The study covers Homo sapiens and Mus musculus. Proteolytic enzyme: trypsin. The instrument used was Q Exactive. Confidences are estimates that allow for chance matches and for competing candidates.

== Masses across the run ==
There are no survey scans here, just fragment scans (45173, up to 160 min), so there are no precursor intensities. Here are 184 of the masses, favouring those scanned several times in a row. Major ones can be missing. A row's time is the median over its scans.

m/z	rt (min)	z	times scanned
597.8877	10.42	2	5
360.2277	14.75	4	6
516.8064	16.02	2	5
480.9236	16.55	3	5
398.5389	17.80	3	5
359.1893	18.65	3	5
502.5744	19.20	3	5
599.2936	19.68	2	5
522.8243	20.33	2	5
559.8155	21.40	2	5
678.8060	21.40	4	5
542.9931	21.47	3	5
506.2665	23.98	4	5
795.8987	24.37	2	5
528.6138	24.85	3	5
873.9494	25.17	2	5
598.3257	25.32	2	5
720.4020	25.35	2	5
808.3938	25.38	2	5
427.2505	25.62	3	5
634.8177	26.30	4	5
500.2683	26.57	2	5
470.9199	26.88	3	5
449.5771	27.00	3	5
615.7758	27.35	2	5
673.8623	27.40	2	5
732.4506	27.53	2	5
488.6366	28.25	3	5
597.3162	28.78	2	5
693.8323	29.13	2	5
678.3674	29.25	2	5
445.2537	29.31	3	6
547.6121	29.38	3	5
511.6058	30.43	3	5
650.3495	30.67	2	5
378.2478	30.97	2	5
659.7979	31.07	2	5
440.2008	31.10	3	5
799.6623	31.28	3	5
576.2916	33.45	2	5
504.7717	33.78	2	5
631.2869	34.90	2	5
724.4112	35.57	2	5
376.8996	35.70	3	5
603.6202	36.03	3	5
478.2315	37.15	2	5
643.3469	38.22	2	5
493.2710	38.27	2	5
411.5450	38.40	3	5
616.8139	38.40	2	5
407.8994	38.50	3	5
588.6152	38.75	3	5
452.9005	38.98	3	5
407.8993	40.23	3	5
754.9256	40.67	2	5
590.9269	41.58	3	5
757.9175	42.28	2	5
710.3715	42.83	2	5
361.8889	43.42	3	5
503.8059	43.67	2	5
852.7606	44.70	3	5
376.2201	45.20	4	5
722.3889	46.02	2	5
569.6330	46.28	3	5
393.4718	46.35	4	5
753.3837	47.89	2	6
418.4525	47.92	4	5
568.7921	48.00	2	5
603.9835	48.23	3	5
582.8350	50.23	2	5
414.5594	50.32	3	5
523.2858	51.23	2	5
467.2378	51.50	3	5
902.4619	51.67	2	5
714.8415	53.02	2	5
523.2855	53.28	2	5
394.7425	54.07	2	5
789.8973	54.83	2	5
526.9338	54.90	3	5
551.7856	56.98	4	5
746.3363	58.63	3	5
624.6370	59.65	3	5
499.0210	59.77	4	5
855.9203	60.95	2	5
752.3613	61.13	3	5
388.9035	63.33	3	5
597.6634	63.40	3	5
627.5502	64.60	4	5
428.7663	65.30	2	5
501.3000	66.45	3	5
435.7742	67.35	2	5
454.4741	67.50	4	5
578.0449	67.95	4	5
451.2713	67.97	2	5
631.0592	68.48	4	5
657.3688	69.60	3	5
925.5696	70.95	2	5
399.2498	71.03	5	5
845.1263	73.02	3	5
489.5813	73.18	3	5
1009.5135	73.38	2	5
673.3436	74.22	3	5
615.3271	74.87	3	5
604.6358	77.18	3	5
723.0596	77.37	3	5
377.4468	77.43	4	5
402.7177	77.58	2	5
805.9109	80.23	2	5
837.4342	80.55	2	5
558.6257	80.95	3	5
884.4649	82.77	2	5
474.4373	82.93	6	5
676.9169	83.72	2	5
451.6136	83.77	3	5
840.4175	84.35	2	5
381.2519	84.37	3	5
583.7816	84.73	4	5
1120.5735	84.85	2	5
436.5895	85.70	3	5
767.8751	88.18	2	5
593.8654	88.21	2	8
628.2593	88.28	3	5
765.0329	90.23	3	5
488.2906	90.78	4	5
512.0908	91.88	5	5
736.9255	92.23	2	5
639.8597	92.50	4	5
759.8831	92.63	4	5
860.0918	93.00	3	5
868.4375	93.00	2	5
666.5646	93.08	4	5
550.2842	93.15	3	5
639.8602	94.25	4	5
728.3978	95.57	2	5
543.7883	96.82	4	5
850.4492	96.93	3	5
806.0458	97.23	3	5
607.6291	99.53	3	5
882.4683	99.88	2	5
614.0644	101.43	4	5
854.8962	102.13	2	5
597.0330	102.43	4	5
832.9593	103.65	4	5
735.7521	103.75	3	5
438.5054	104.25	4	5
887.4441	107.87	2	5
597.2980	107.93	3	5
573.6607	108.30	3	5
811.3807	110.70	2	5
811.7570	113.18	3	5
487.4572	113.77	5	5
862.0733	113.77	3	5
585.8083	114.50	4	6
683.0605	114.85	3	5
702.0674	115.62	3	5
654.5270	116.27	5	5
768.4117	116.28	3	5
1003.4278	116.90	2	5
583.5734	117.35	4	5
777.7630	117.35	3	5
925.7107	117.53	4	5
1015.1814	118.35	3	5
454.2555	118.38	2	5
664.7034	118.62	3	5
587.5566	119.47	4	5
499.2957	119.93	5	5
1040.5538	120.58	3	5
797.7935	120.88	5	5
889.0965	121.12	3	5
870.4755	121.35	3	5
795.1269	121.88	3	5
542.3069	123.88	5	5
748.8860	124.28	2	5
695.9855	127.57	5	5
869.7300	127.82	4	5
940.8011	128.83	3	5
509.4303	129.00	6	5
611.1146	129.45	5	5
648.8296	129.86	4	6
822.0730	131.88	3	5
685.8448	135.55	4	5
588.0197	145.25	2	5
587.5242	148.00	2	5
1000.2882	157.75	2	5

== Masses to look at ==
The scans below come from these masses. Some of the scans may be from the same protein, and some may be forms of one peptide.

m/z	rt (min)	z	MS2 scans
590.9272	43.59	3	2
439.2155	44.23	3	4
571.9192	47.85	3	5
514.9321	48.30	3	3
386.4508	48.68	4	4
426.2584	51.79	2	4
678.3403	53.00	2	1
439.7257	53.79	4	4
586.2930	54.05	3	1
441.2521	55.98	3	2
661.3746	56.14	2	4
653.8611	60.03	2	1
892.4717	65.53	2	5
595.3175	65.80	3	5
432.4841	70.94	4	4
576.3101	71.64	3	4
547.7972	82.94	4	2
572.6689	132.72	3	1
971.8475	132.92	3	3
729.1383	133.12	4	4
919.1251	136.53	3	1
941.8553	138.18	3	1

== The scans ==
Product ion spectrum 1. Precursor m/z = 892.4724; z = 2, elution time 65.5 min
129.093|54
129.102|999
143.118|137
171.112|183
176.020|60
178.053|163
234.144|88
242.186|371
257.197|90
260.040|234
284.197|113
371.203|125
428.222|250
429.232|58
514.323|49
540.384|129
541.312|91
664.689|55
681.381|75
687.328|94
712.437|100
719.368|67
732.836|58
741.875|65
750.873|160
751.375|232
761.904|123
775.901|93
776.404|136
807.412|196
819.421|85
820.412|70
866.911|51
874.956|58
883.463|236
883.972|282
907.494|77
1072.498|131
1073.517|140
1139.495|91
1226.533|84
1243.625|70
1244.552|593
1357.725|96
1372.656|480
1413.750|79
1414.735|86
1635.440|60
Assignment: GILKKGDEC[Carbamidomethyl]ELLGHSK (very high, 99%)
Marked peaks:
129.102 → y1-H2O
1244.552 → y11
1372.656 → y12
242.186 → LK internal
883.972 → precursor-NH3^2
428.222 → y4
883.463 → precursor-H2O^2
751.375 → y13^2+i
807.412 → y14^2
171.112 → b2
750.873 → y13^2
143.118 → a2
776.404 → b14^2+i
1072.498 → y9
540.384 → b5
371.203 → y3
284.197 → b3
712.437 → b7
775.901 → b14^2
541.312 → y5
257.197 → KK internal
234.144 → y2
819.421 → b15^2
1226.533 → y11-H2O
1413.750 → b13
1243.625 → b11
741.875 → y13-H2O^2

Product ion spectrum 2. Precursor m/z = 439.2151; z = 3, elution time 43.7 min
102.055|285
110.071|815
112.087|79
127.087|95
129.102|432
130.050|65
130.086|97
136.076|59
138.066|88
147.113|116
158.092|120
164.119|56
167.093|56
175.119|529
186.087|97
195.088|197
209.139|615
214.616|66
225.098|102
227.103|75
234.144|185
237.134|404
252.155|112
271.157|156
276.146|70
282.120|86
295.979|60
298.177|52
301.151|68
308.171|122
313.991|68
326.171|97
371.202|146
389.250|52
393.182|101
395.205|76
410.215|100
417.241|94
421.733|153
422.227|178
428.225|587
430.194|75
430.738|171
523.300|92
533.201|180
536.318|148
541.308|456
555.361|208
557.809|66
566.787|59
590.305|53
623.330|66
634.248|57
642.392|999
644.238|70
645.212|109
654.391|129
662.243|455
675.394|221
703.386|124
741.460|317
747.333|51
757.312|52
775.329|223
Against scan 1, this peptide measures about 468.31 Da lighter. Recurring here: that scan's y2, y3, y4 and y5. Shifted by that mass: scan 1's b11 to 775.329 (b7 here).
Assignment: KGDECELLGHSK (very high, 99%)
Marked peaks:
110.071 → Imm-H
428.225 → y4
541.308 → y5
662.243 → b6
129.102 → y1-H2O
102.055 → Imm-E
775.329 → b7
234.144 → y2
533.201 → b5
271.157 → y5^2
371.202 → y3
654.391 → y6
308.171 → LGH internal
147.113 → y1
645.212 → b6-NH3
410.215 → y4-H2O
130.086 → y1-NH3
523.300 → y5-H2O
282.120 → GHS internal
395.205 → LGHS internal
430.194 → b4
644.238 → b6-H2O
301.151 → b3
214.616 → y4^2
634.248 → a6
757.312 → b7-H2O
747.333 → a7

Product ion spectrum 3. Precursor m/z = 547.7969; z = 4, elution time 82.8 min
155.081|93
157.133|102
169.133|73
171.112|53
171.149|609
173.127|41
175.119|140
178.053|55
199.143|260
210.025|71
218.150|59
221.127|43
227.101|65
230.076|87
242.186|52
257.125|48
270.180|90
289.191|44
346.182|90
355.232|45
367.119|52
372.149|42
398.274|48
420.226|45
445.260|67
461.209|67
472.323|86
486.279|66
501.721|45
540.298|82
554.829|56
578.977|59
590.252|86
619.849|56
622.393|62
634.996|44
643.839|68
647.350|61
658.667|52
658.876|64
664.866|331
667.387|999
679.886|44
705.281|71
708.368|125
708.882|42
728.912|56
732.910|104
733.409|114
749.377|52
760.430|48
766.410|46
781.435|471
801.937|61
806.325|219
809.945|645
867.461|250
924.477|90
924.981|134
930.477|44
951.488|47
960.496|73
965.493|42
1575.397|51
Assignment: VVAANDGPMPQTREHLLLAR (very high, 99%)
Marked peaks:
667.387 → y11^2
809.945 → y14^2
171.149 → a2
781.435 → y13^2
199.143 → b2
867.461 → y15^2
175.119 → y1
924.981 → y16^2+i
733.409 → y12^2+i
732.910 → y12^2
155.081 → GP internal
270.180 → b3
924.477 → y16^2
230.076 → ND internal
472.323 → y4
540.298 → y14^3
445.260 → y11^3
658.876 → y11-NH3^2
554.829 → y9^2
171.112 → VA internal
242.186 → a3
257.125 → AAN internal
951.488 → y17-NH3^2
372.149 → AAND internal

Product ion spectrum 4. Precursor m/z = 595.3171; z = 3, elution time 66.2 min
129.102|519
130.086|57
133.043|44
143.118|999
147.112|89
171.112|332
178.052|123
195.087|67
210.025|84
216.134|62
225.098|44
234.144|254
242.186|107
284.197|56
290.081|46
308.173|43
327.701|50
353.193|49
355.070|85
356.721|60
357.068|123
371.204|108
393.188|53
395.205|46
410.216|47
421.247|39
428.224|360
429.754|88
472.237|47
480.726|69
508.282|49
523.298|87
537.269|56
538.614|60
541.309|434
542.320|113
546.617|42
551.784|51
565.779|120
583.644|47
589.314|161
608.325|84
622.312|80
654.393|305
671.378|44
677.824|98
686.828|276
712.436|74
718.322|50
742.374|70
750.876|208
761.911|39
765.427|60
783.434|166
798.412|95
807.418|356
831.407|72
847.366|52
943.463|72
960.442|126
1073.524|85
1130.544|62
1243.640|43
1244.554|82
Same neutral mass as scan 1, at another charge. Recurring here: that scan's b11, y2, y3, y4, y5, y11, y13^2 and y14^2.
Assignment: GILKKGDEC[Carbamidomethyl]ELLGHSK (very high, 99%)
Marked peaks:
143.118 → a2
129.102 → y1-H2O
541.309 → y5
428.224 → y4
807.418 → y14^2
171.112 → b2
654.393 → y6
686.828 → y12^2
234.144 → y2
750.876 → y13^2
783.434 → y7
589.314 → precursor-H2O^3
565.779 → b10^2
371.204 → y3
242.186 → LK internal
677.824 → y12-H2O^2
798.412 → y14-H2O^2
147.112 → y1
523.298 → y5-H2O
1244.554 → y11
712.436 → b7
943.463 → y8
195.087 → GH internal
216.134 → y2-H2O
1130.544 → b10
538.614 → y14^3
356.721 → b7^2
765.427 → y7-H2O
130.086 → y1-NH3
284.197 → b3
327.701 → y6^2
353.193 → y3-H2O
410.216 → y4-H2O
472.237 → y8^2
395.205 → LGHS internal
290.081 → EC[Carbamidomethyl] internal
133.043 → Imm-C(cam)
225.098 → HS internal
1243.640 → b11
308.173 → LGH internal

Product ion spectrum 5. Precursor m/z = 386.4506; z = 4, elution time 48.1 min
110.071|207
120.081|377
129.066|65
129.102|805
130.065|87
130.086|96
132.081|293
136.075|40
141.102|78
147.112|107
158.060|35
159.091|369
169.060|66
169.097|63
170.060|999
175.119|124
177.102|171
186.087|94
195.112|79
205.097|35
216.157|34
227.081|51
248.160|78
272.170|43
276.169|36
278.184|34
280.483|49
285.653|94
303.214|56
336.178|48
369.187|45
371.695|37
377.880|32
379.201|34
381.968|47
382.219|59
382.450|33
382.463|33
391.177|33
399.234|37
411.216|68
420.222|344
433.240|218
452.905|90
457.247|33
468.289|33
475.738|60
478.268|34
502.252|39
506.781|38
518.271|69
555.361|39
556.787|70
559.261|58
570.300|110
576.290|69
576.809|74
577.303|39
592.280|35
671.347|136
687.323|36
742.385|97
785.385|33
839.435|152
Assignment: WGFKGQPATHGQTK (very high, 99%)
Marked peaks:
129.102 → y1-H2O
120.081 → Imm-F
159.091 → Imm-W
420.222 → y8^2
433.240 → y4
110.071 → Imm-H
177.102 → GF-CO internal
839.435 → y8
671.347 → y6
570.300 → y5
147.112 → y1
742.385 → y7
130.086 → y1-NH3
285.653 → y5^2
186.087 → GQ internal
452.905 → y13^3
248.160 → y2
141.102 → PA-CO internal
576.809 → y11^2
576.290 → b5
411.216 → y8-H2O^2
169.097 → PA internal
475.738 → y9-NH3^2
559.261 → b5-NH3
280.483 → y8^3
336.178 → y6^2
371.695 → y7^2
687.323 → b6-NH3
276.169 → FK internal
592.280 → PATHGQ internal
205.097 → GF internal
391.177 → b3

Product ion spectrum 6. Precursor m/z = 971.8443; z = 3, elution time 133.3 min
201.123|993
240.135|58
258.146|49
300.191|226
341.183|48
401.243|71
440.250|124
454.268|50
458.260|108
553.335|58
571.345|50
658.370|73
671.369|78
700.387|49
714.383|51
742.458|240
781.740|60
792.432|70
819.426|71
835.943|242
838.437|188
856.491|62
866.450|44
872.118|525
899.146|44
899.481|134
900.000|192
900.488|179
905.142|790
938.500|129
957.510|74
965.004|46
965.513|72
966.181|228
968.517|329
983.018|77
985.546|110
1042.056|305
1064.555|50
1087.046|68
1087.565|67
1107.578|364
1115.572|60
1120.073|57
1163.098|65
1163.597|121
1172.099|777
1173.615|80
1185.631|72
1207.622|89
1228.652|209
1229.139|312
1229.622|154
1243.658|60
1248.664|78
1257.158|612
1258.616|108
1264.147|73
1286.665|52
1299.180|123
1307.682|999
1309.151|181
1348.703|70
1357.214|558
Assignment: TVVTGIEMFHKSLERAEAGDNLGALVR (very high, 99%)
Marked peaks:
1307.682 → y24^2
201.123 → b2
905.142 → y25^3
1172.099 → y21^2
1257.158 → y23^2
1357.214 → y25^2
872.118 → y24^3
1107.578 → y20^2
968.517 → y18^2
1042.056 → y19^2
835.943 → y16^2
742.458 → y7
966.181 → precursor-NH3^3
300.191 → b3
1228.652 → y22^2
900.000 → y17^2
900.488 → b16^2
440.250 → b5-H2O
1299.180 → y24-NH3^2
1163.597 → y21-NH3^2
985.546 → y10
458.260 → b5
671.369 → y13^2
1264.147 → b24^2
965.513 → b17^2+i
1185.631 → y12
401.243 → b4
1348.703 → y25-NH3^2
792.432 → y15^2
1087.565 → a10
1163.098 → y21-H2O^2
1243.658 → b11
1115.572 → b10
553.335 → b6-H2O
240.135 → VTG-H2O internal
571.345 → b6
700.387 → b7
258.146 → VTG internal
965.004 → b17^2

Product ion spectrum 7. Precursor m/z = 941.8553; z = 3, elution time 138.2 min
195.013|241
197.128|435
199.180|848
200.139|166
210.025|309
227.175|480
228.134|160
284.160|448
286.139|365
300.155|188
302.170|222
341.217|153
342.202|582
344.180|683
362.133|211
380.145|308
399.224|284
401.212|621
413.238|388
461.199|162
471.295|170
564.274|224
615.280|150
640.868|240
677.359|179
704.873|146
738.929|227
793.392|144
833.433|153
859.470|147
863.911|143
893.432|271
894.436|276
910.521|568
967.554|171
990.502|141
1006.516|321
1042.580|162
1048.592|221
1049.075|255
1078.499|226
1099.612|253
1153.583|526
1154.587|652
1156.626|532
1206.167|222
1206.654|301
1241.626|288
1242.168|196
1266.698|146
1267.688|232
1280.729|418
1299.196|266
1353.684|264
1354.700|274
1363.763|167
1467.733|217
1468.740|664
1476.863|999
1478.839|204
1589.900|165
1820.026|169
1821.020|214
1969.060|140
Assignment: LLDAVDTYIPVPARDLEKPFLLPVE (high, 90%)
Marked peaks:
199.180 → a2
344.180 → y3
342.202 → b3
910.521 → y16^2
1156.626 → y20^2
227.175 → b2
413.238 → b4
286.139 → DAV internal
380.145 → DTY internal
399.224 → LDAV internal
1299.196 → y23^2
1206.167 → y21^2
1048.592 → y18^2
1821.020 → y16+i
362.133 → DTY-H2O internal
300.155 → LDA internal
471.295 → PFLL internal
1820.026 → y16

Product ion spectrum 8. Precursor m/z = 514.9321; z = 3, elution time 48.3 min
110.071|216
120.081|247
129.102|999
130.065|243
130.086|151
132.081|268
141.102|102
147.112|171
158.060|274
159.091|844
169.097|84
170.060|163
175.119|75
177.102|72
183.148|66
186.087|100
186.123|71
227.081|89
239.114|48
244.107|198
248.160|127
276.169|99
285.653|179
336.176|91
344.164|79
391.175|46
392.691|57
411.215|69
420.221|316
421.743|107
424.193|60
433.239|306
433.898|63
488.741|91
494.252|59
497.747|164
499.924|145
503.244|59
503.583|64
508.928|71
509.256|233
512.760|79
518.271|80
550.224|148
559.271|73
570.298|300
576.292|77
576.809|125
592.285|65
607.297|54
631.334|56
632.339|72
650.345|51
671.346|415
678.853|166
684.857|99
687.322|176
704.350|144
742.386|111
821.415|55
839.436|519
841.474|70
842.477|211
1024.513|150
The same neutral mass as scan 5, at another charge and at about the same time. The peaks in common include scan 5's y5, y5^2, y6, y6^2, y7, y8, y8^2 and y11^2.
Assignment: WGFKGQPATHGQTK (very high, 99%)
Marked peaks:
129.102 → y1-H2O
159.091 → Imm-W
839.436 → y8
671.346 → y6
420.221 → y8^2
433.239 → y4
570.298 → y5
120.081 → Imm-F
509.256 → precursor-NH3^3
110.071 → Imm-H
244.107 → b2
285.653 → y5^2
687.322 → b6-NH3
147.112 → y1
678.853 → y13^2
130.086 → y1-NH3
1024.513 → y10
704.350 → b6
248.160 → y2
576.809 → y11^2
742.386 → y7
141.102 → PA-CO internal
186.087 → GQ internal
276.169 → FK internal
336.176 → y6^2
169.097 → PA internal
512.760 → y10^2
344.164 → b6-NH3^2
576.292 → b5
508.928 → precursor-H2O^3
186.123 → KG internal
411.215 → y8-H2O^2
592.285 → PATHGQ internal
433.898 → y12^3
424.193 → THGQ internal
392.691 → b7-NH3^2
650.345 → y12^2
239.114 → TH internal
391.175 → b3

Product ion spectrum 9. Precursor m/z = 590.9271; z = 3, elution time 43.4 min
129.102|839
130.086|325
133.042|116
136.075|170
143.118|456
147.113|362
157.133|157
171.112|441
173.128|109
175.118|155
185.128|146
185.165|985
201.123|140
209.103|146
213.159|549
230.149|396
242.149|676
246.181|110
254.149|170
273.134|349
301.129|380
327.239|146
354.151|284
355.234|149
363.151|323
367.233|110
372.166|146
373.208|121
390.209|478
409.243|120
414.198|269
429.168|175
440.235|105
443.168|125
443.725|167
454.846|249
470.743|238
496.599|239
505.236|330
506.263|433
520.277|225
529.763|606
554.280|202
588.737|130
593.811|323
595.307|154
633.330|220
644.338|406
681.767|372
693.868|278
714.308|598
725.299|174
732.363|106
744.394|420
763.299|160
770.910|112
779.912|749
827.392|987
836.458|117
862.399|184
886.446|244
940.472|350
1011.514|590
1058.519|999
Assignment: HYAHTDC[Carbamidomethyl]PGHADYVK (very high, 99%)
Marked peaks:
129.102 → y1-H2O
506.263 → y4-H2O
301.129 → b2
681.767 → b12^2
147.113 → y1
273.134 → a2
130.086 → y1-NH3
363.151 → b6^2
886.446 → y8
725.299 → b6
136.075 → Imm-Y
443.725 → y8^2
763.299 → b13^2
595.307 → y5
372.166 → b3
588.737 → b10^2
443.168 → b7^2
409.243 → y3
133.042 → Imm-C(cam)
246.181 → y2
732.363 → y6

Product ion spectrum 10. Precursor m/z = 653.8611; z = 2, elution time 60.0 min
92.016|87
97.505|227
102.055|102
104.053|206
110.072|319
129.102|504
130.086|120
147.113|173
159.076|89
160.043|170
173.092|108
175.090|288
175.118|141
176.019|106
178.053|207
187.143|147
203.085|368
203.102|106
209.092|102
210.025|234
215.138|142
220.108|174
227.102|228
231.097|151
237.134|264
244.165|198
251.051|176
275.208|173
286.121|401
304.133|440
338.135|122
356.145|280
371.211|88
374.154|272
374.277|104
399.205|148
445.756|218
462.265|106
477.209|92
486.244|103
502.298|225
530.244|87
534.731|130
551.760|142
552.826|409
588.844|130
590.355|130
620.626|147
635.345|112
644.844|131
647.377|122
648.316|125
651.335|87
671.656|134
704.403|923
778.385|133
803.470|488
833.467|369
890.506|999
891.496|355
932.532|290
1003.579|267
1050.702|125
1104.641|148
Assignment: MATLSVGGKTVSR (very high, 99%)
Marked peaks:
890.506 → y9
704.403 → y7
803.470 → y8
304.133 → b3
552.826 → y11^2
286.121 → b3-H2O
203.085 → b2
175.090 → a2
1003.579 → y10
502.298 → y10^2
445.756 → y9^2
104.053 → Imm-M
399.205 → b4-H2O
1104.641 → y11
187.143 → TL-CO internal
215.138 → TL internal
175.118 → y1
590.355 → y5
647.377 → y6
173.092 → AT internal
462.265 → y4
486.244 → b5-H2O

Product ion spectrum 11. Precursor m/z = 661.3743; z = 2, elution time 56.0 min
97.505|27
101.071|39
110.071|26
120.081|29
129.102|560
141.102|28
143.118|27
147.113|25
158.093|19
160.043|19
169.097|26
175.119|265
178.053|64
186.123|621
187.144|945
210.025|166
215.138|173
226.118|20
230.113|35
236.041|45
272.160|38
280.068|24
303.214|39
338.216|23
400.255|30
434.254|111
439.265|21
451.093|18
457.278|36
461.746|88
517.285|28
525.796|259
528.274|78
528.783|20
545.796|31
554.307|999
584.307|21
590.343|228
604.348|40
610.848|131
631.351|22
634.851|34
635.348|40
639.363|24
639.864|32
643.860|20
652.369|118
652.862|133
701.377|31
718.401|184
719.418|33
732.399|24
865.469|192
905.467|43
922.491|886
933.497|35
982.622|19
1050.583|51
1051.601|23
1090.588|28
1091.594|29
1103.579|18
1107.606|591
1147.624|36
Assignment: TIGKGFQGVMKR (very high, 99%)
Marked peaks:
554.307 → y10^2
187.144 → a2
922.491 → y8
186.123 → GK internal
1107.606 → y10
175.119 → y1
525.796 → y9^2
590.343 → y5
865.469 → y7
718.401 → y6
215.138 → b2
652.862 → precursor-NH3^2
610.848 → y11^2
652.369 → precursor-H2O^2
434.254 → y3
461.746 → y8^2
1050.583 → y9
905.467 → y8-NH3
604.348 → b6
101.071 → Imm-Q
303.214 → y2
272.160 → b3
1147.624 → b11
457.278 → b5
701.377 → y6-NH3
545.796 → y10-NH3^2
400.255 → b4
1091.594 → y10-NH3+i
120.081 → Imm-F
1090.588 → y10-NH3
517.285 → y9-NH3^2
732.399 → b7
439.265 → b5-H2O
158.093 → y1-NH3

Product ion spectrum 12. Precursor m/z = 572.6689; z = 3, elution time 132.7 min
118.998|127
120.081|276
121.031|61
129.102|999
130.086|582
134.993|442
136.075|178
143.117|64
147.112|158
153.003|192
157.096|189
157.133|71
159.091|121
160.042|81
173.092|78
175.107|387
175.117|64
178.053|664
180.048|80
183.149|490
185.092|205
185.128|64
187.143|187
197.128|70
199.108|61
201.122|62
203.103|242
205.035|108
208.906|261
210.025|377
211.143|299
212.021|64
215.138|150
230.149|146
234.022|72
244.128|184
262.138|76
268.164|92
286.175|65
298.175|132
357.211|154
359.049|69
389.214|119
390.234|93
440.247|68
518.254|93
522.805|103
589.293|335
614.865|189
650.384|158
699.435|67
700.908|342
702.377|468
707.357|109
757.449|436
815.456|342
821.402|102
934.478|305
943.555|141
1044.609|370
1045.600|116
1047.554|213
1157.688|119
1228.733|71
Assignment: TTLTAAITKILAEGGGAK (very high, 99%)
Marked peaks:
129.102 → y1-H2O
130.086 → y1-NH3
702.377 → y8
757.449 → y16^2
175.107 → a2
1044.609 → y11
700.908 → y15^2
815.456 → y9
589.293 → y7
203.103 → b2
185.092 → b2-H2O
614.865 → y13^2
244.128 → TAA internal
650.384 → y14^2
147.112 → y1
357.211 → LTAA internal
943.555 → y10
298.175 → b3-H2O
1157.688 → y12
389.214 → y5
522.805 → y11^2
518.254 → y6
268.164 → LTA-H2O internal
1228.733 → y13
286.175 → LTA internal
201.122 → y2-NH3

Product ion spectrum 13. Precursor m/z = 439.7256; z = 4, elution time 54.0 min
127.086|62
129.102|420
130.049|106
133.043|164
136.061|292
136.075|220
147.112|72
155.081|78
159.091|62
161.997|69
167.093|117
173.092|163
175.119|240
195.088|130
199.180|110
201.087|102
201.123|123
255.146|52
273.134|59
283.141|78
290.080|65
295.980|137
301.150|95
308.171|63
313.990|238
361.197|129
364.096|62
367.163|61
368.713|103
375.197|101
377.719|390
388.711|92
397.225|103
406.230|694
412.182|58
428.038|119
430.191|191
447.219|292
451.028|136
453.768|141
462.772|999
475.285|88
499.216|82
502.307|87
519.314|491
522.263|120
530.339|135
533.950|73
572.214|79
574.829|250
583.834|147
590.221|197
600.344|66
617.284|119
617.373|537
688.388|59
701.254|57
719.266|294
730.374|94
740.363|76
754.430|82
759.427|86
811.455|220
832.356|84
Relative to scan 2, this peptide measures about 440.25 Da heavier. The peaks in common include scan 2's b3 and b4. Shifted by that mass: scan 2's y3 to 811.455 (y7 here).
Assignment: KGDEC[Carbamidomethyl]ELLGHSKNIR (very high, 99%)
Marked peaks:
462.772 → y8^2
406.230 → y7^2
617.373 → y5
519.314 → y9^2
377.719 → y6^2
719.266 → b6
574.829 → y10-H2O^2
175.119 → y1
811.455 → y7
590.221 → b5
430.191 → b4
133.043 → Imm-C(cam)
583.834 → y10^2
453.768 → y8-H2O^2
530.339 → y4
195.088 → GH internal
167.093 → GH-CO internal
397.225 → y7-H2O^2
368.713 → y6-H2O^2
301.150 → b3
832.356 → b7
754.430 → y6
572.214 → b5-H2O
283.141 → b3-H2O
600.344 → y5-NH3
290.080 → EC[Carbamidomethyl] internal
308.171 → LGH internal
412.182 → b4-H2O
701.254 → b6-H2O

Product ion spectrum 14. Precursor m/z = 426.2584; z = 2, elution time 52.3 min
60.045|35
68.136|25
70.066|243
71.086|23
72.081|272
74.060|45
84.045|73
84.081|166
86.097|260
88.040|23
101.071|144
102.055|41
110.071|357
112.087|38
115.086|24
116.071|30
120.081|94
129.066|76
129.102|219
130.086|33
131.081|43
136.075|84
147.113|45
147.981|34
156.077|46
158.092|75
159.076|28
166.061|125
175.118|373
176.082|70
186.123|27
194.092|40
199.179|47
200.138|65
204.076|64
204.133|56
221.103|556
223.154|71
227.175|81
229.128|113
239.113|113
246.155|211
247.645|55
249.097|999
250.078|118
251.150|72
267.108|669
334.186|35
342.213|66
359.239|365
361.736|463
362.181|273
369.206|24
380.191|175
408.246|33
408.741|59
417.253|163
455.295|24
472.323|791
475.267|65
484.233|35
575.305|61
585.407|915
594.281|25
Assignment: EHLLLAR (very high, 99%)
Marked peaks:
249.097 → b2-H2O
585.407 → y5
472.323 → y4
267.108 → b2
361.736 → y6^2
175.118 → y1
359.239 → y3
110.071 → Imm-H
362.181 → b3-H2O
86.097 → Imm-L/I
246.155 → y2
380.191 → b3
417.253 → precursor-H2O^2
239.113 → a2
229.128 → y2-NH3
227.175 → LL internal
158.092 → y1-NH3
84.045 → Imm-E-H2O
251.150 → HL internal
223.154 → HL-CO internal
342.213 → y3-NH3
475.267 → b4-H2O
199.179 → LL-CO internal
102.055 → a1
112.087 → Imm-R-NH3
455.295 → y4-NH3

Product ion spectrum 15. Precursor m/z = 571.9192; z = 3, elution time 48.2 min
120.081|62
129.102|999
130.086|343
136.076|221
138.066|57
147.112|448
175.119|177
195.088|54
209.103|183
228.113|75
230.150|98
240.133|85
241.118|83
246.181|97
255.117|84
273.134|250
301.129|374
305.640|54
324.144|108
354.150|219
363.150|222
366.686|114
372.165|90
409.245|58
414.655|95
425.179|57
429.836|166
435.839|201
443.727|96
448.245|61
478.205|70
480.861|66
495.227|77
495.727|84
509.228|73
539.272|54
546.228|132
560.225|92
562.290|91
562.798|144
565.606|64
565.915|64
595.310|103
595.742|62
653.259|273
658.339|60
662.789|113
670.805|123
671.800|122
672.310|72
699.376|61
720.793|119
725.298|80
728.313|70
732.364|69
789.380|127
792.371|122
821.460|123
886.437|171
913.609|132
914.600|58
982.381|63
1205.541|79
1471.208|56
Relative to scan 9, this peptide measures about 57.02 Da lighter. Recurring here: that scan's b6^2, y1, y2, y3, y5, y6, y8 and y8^2. Moved by the same mass, divided by the ion's charge: scan 9's b7^2 to 414.655, b10^2 to 560.225, b12^2 to 653.259.
Assignment: HYAHTDCPGHADYVK (very high, 99%)
Marked peaks:
129.102 → y1-H2O
147.112 → y1
301.129 → b2
130.086 → y1-NH3
653.259 → b12^2
273.134 → a2
363.150 → b6^2
136.076 → Imm-Y
354.150 → b3-H2O
209.103 → AH internal
886.437 → y8
789.380 → y7
671.800 → y12^2
366.686 → y6^2
662.789 → y12-H2O^2
595.310 → y5
246.181 → y2
443.727 → y8^2
414.655 → b7^2
560.225 → b10^2
372.165 → b3
255.117 → b4^2
495.727 → y9^2+i
725.298 → b6
1205.541 → y11
495.227 → y9^2
509.228 → b4
478.205 → PGHAD internal
732.364 → y6
565.915 → precursor-H2O^3
982.381 → b9
595.742 → b11^2
409.245 → y3
425.179 → AHTD internal
305.640 → b5^2
195.088 → GH internal

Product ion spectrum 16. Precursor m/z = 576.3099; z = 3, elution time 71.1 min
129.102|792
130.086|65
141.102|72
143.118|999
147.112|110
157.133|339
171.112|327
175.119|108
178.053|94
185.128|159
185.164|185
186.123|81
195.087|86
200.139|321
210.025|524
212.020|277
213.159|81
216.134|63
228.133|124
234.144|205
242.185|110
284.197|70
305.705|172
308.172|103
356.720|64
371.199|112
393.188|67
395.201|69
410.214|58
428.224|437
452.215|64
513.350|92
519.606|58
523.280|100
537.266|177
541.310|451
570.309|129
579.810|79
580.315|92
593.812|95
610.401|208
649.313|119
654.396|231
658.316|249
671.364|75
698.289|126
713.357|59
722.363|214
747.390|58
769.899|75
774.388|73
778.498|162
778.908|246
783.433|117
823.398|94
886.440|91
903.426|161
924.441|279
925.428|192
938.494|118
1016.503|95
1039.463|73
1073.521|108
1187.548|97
Relative to scan 4, the neutral mass is about 57.02 Da lighter. Recurring here: that scan's b7^2, y1, y2, y3, y4, y5, y6 and y7. Moved by the same mass, divided by the ion's charge: that scan's b10 to 1073.521, b10^2 to 537.266, y8 to 886.440, y11 to 1187.548, y12^2 to 658.316.
Assignment: GILKKGDECELLGHSK (very high, 99%)
Marked peaks:
143.118 → a2
129.102 → y1-H2O
541.310 → y5
428.224 → y4
171.112 → b2
658.316 → y12^2
778.908 → y14^2
654.396 → y6
722.363 → y13^2
234.144 → y2
537.266 → b10^2
570.309 → precursor-H2O^3
649.313 → y12-H2O^2
783.433 → y7
371.199 → y3
147.112 → y1
242.185 → LK internal
1073.521 → b10
308.172 → LGH internal
1187.548 → y11
593.812 → b11^2
886.440 → y8
195.087 → GH internal
186.123 → KG internal
769.899 → y14-H2O^2
284.197 → b3
395.201 → LGHS internal
130.086 → y1-NH3
356.720 → b7^2
216.134 → y2-H2O
713.357 → y13-H2O^2
410.214 → y4-H2O
747.390 → b14^2
519.606 → y14^3

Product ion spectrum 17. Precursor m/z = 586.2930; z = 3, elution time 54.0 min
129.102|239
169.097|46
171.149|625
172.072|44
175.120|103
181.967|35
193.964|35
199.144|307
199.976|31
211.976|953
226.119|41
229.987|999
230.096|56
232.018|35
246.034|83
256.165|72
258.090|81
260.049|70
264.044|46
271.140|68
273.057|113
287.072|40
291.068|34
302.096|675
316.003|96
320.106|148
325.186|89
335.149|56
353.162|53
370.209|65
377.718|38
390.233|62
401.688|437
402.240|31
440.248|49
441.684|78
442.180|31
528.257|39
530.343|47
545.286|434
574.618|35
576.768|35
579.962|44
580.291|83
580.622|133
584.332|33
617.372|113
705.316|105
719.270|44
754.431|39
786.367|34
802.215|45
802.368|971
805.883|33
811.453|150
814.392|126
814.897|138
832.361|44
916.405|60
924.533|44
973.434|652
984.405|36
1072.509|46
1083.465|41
Assignment: unidentified

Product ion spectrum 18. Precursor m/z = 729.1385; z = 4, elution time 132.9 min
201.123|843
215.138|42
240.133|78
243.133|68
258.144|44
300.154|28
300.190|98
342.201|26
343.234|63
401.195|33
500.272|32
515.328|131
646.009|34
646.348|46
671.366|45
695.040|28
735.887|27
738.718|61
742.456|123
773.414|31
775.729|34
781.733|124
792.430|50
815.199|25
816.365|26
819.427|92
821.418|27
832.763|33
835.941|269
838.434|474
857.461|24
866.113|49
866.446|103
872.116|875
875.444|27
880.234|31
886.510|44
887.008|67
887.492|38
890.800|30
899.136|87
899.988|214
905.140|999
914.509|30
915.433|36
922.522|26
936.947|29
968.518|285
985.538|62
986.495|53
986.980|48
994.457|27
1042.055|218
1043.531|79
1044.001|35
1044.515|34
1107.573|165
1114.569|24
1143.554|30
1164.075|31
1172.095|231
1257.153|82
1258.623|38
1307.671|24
Same neutral mass as scan 6, at another charge and at about the same time. The peaks in common include scan 6's y18^2, y19^2, y20^2, y21^2, y23^2, y24^2, y24^3 and y25^3.
Assignment: TVVTGIEMFHKSLERAEAGDNLGALVR (very high, 99%)
Marked peaks:
905.140 → y25^3
872.116 → y24^3
201.123 → b2
838.434 → y23^3
968.518 → y18^2
835.941 → y16^2
1172.095 → y21^2
1042.055 → y19^2
899.988 → y17^2
1107.573 → y20^2
515.328 → y5
781.733 → y21^3
742.456 → y7
300.190 → b3
1257.153 → y23^2
240.133 → VTG-H2O internal
243.133 → IE internal
985.538 → y10
738.718 → y20^3
792.430 → y15^2
646.348 → y18^3+i
671.366 → y13^2
258.144 → VTG internal
215.138 → IE-CO internal
646.009 → y18^3
1143.554 → b21^2
914.509 → y9
300.154 → GIE internal
695.040 → y19^3
735.887 → y14^2
1307.671 → y24^2

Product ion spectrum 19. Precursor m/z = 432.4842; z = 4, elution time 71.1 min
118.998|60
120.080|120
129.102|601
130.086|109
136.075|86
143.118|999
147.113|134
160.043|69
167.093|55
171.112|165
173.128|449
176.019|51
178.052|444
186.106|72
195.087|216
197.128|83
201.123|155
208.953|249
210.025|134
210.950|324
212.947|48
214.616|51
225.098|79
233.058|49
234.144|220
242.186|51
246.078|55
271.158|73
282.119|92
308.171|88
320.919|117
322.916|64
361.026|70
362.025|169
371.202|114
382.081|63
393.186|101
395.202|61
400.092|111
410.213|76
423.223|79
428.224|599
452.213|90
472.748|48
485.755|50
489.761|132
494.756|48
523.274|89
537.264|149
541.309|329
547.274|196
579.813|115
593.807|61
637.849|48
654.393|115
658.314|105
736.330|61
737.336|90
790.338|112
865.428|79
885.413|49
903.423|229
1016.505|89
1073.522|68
The same neutral mass as scan 16, in a different charge state and at about the same time. The peaks in common include scan 16's b11^2, y1, y2, y3, y4, y5, y6 and y12^2.
Assignment: GILKKGDECELLGHSK (very high, 99%)
Marked peaks:
143.118 → a2
129.102 → y1-H2O
428.224 → y4
541.309 → y5
234.144 → y2
171.112 → b2
537.264 → b10^2
147.113 → y1
654.393 → y6
371.202 → y3
130.086 → y1-NH3
658.314 → y12^2
282.119 → GHS internal
308.171 → LGH internal
410.213 → y4-H2O
271.158 → y5^2
186.106 → y3^2
1073.522 → b10
593.807 → b11^2
395.202 → LGHS internal
214.616 → y4^2
472.748 → b9^2

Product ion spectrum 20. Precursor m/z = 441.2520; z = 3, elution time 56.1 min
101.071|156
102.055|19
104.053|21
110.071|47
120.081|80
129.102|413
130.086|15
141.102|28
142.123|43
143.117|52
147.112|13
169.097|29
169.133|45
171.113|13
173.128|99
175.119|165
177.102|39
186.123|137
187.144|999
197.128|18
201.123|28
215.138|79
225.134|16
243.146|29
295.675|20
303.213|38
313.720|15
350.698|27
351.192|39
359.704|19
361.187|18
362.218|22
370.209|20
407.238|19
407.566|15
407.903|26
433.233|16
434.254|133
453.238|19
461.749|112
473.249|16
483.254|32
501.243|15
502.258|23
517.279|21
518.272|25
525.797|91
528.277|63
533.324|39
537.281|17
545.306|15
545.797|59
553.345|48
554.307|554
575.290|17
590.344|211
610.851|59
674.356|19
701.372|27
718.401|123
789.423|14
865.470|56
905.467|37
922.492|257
Same neutral mass as scan 11, at another charge and at about the same time. Shared peaks include scan 11's y5, y6, y7, y8, y8^2, y9^2, y10^2 and y11^2.
Assignment: TIGKGFQGVMKR (very high, 99%)
Marked peaks:
187.144 → a2
554.307 → y10^2
922.492 → y8
590.344 → y5
175.119 → y1
101.071 → Imm-Q
186.123 → GK internal
434.254 → y3
718.401 → y6
461.749 → y8^2
525.797 → y9^2
120.081 → Imm-F
215.138 → b2
545.797 → y10-NH3^2
610.851 → y11^2
865.470 → y7
143.117 → IG-CO internal
351.192 → y6-NH3^2
533.324 → y4
303.213 → y2
905.467 → y8-NH3
243.146 → GKG internal
701.372 → y6-NH3
517.279 → y9-NH3^2
104.053 → Imm-M
295.675 → y5^2
453.238 → y8-NH3^2
359.704 → y6^2
197.128 → b2-H2O
407.566 → y11^3
789.423 → b8
171.113 → IG internal

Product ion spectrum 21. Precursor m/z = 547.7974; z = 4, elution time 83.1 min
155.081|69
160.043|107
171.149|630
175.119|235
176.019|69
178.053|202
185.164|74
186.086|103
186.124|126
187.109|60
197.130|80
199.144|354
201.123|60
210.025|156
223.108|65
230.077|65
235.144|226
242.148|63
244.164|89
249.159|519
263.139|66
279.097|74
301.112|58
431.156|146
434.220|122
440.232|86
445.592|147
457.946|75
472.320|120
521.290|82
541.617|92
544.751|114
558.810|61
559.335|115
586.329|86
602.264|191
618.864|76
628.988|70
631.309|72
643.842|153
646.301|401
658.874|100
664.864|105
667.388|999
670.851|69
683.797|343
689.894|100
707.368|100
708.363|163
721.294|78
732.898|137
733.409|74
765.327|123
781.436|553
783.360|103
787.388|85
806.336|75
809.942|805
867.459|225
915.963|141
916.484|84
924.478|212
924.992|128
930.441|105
The same precursor as scan 3 and at about the same time. Recurring here: that scan's y1, y4, y11^2, y12^2, y13^2, y14^2, y15^2 and y16^2.
Assignment: VVAANDGPMPQTREHLLLAR (very high, 99%)
Marked peaks:
667.388 → y11^2
809.942 → y14^2
171.149 → a2
781.436 → y13^2
199.144 → b2
175.119 → y1
867.459 → y15^2
924.478 → y16^2
915.963 → y16-NH3^2
732.898 → y12^2
472.320 → y4
186.086 → AN internal
658.874 → y11-NH3^2
521.290 → y13^3
618.864 → y10^2
155.081 → GP internal
230.077 → ND internal
242.148 → VAA internal
301.112 → AND internal

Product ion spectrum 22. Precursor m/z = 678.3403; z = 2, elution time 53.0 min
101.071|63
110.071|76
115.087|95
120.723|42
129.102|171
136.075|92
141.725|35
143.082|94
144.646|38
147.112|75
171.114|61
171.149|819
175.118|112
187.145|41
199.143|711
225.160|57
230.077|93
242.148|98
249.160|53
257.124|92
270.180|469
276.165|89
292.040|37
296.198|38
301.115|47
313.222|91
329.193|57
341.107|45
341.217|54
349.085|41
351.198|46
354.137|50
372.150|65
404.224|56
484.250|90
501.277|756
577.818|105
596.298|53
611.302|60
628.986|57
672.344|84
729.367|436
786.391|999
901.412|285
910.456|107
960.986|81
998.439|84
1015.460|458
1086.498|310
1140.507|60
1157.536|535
Against scan 3, the neutral mass is about 832.49 Da lighter. The peaks in common include scan 3's b2, b3 and y1.
Assignment: VVAANDGPMPQTR (very high, 99%)
Marked peaks:
786.391 → y7
171.149 → a2
501.277 → y4
199.143 → b2
1157.536 → y11
270.180 → b3
1015.460 → y9
729.367 → y6
1086.498 → y10
901.412 → y8
175.118 → y1
242.148 → VAA internal
115.087 → AA-CO internal
143.082 → AA internal
230.077 → ND internal
257.124 → AAN internal
313.222 → a4
484.250 → y4-NH3
276.165 → y2
998.439 → y9-NH3
372.150 → AAND internal
101.071 → Imm-Q
171.114 → VA internal
1140.507 → y11-NH3
404.224 → y3
341.217 → b4
301.115 → AND internal

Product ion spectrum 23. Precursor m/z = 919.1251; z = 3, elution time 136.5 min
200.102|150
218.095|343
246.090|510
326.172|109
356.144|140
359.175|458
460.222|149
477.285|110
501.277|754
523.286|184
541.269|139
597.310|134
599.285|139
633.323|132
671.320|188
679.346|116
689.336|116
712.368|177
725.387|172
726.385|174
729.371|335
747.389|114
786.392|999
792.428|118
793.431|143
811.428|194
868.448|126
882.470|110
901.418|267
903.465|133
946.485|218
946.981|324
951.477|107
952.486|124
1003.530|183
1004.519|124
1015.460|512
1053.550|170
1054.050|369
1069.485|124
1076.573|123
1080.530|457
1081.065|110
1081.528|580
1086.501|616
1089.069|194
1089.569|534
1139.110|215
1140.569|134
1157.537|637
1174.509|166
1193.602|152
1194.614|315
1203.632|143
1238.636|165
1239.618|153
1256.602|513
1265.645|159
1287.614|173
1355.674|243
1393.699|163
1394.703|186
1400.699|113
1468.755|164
Against scan 22, this peptide measures about 1399.69 Da heavier. Shared peaks include that scan's y4, y6, y8, y9, y10 and y11.
Assignment: NMITGTAPLDGCILVVAANDGPMPQTR (very high, 99%)
Marked peaks:
501.277 → y4
1157.537 → y11
1086.501 → y10
1256.602 → y12
1015.460 → y9
246.090 → b2
359.175 → b3
218.095 → a2
729.371 → y6
901.418 → y8
1355.674 → y13
671.320 → b7-H2O
1287.614 → b13
1468.755 → y14
460.222 → b4
599.285 → PLDGCI internal
1400.699 → b14
326.172 → PLD internal

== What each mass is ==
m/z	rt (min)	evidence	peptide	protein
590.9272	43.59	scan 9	HYAHTDC[Carbamidomethyl]PGHADYVK	TUFM
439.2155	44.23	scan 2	KGDECELLGHSK	TUFM
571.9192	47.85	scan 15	HYAHTDCPGHADYVK	TUFM
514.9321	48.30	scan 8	WGFKGQPATHGQTK	MRPL3
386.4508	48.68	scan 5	WGFKGQPATHGQTK	MRPL3
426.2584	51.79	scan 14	EHLLLAR	TUFM
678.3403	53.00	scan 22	VVAANDGPMPQTR	TUFM
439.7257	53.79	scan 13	KGDEC[Carbamidomethyl]ELLGHSKNIR	TUFM
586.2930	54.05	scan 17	unknown	-
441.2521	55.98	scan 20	TIGKGFQGVMKR	MRPL3
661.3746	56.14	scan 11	TIGKGFQGVMKR	MRPL3
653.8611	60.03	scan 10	MATLSVGGKTVSR	MRPL3
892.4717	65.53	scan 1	GILKKGDEC[Carbamidomethyl]ELLGHSK	TUFM
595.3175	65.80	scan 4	GILKKGDEC[Carbamidomethyl]ELLGHSK	TUFM
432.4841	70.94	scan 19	GILKKGDECELLGHSK	TUFM
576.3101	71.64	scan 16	GILKKGDECELLGHSK	TUFM
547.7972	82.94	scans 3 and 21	VVAANDGPMPQTREHLLLAR	TUFM
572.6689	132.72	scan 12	TTLTAAITKILAEGGGAK	TUFM
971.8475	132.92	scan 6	TVVTGIEMFHKSLERAEAGDNLGALVR	TUFM
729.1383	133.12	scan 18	TVVTGIEMFHKSLERAEAGDNLGALVR	TUFM
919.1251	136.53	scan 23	NMITGTAPLDGCILVVAANDGPMPQTR	TUFM
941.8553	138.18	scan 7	LLDAVDTYIPVPARDLEKPFLLPVE	TUFM

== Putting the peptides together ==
- Scans 1, 2, 3, 4, 6, 7, 9, 12, 13, 14, 15, 16, 18, 19, 21, 22 and 23: 11 peptides of Elongation factor Tu, mitochondrial (TUFM, P49411). These scans cover residues 74-91, 124-172, 242-266 and 285-330 of its 455 residues.
- Scans 5, 8, 10, 11 and 20: 3 peptides of Large ribosomal subunit protein uL3m (MRPL3, P09001). These scans cover residues 142-154 and 210-235 of its 348 residues.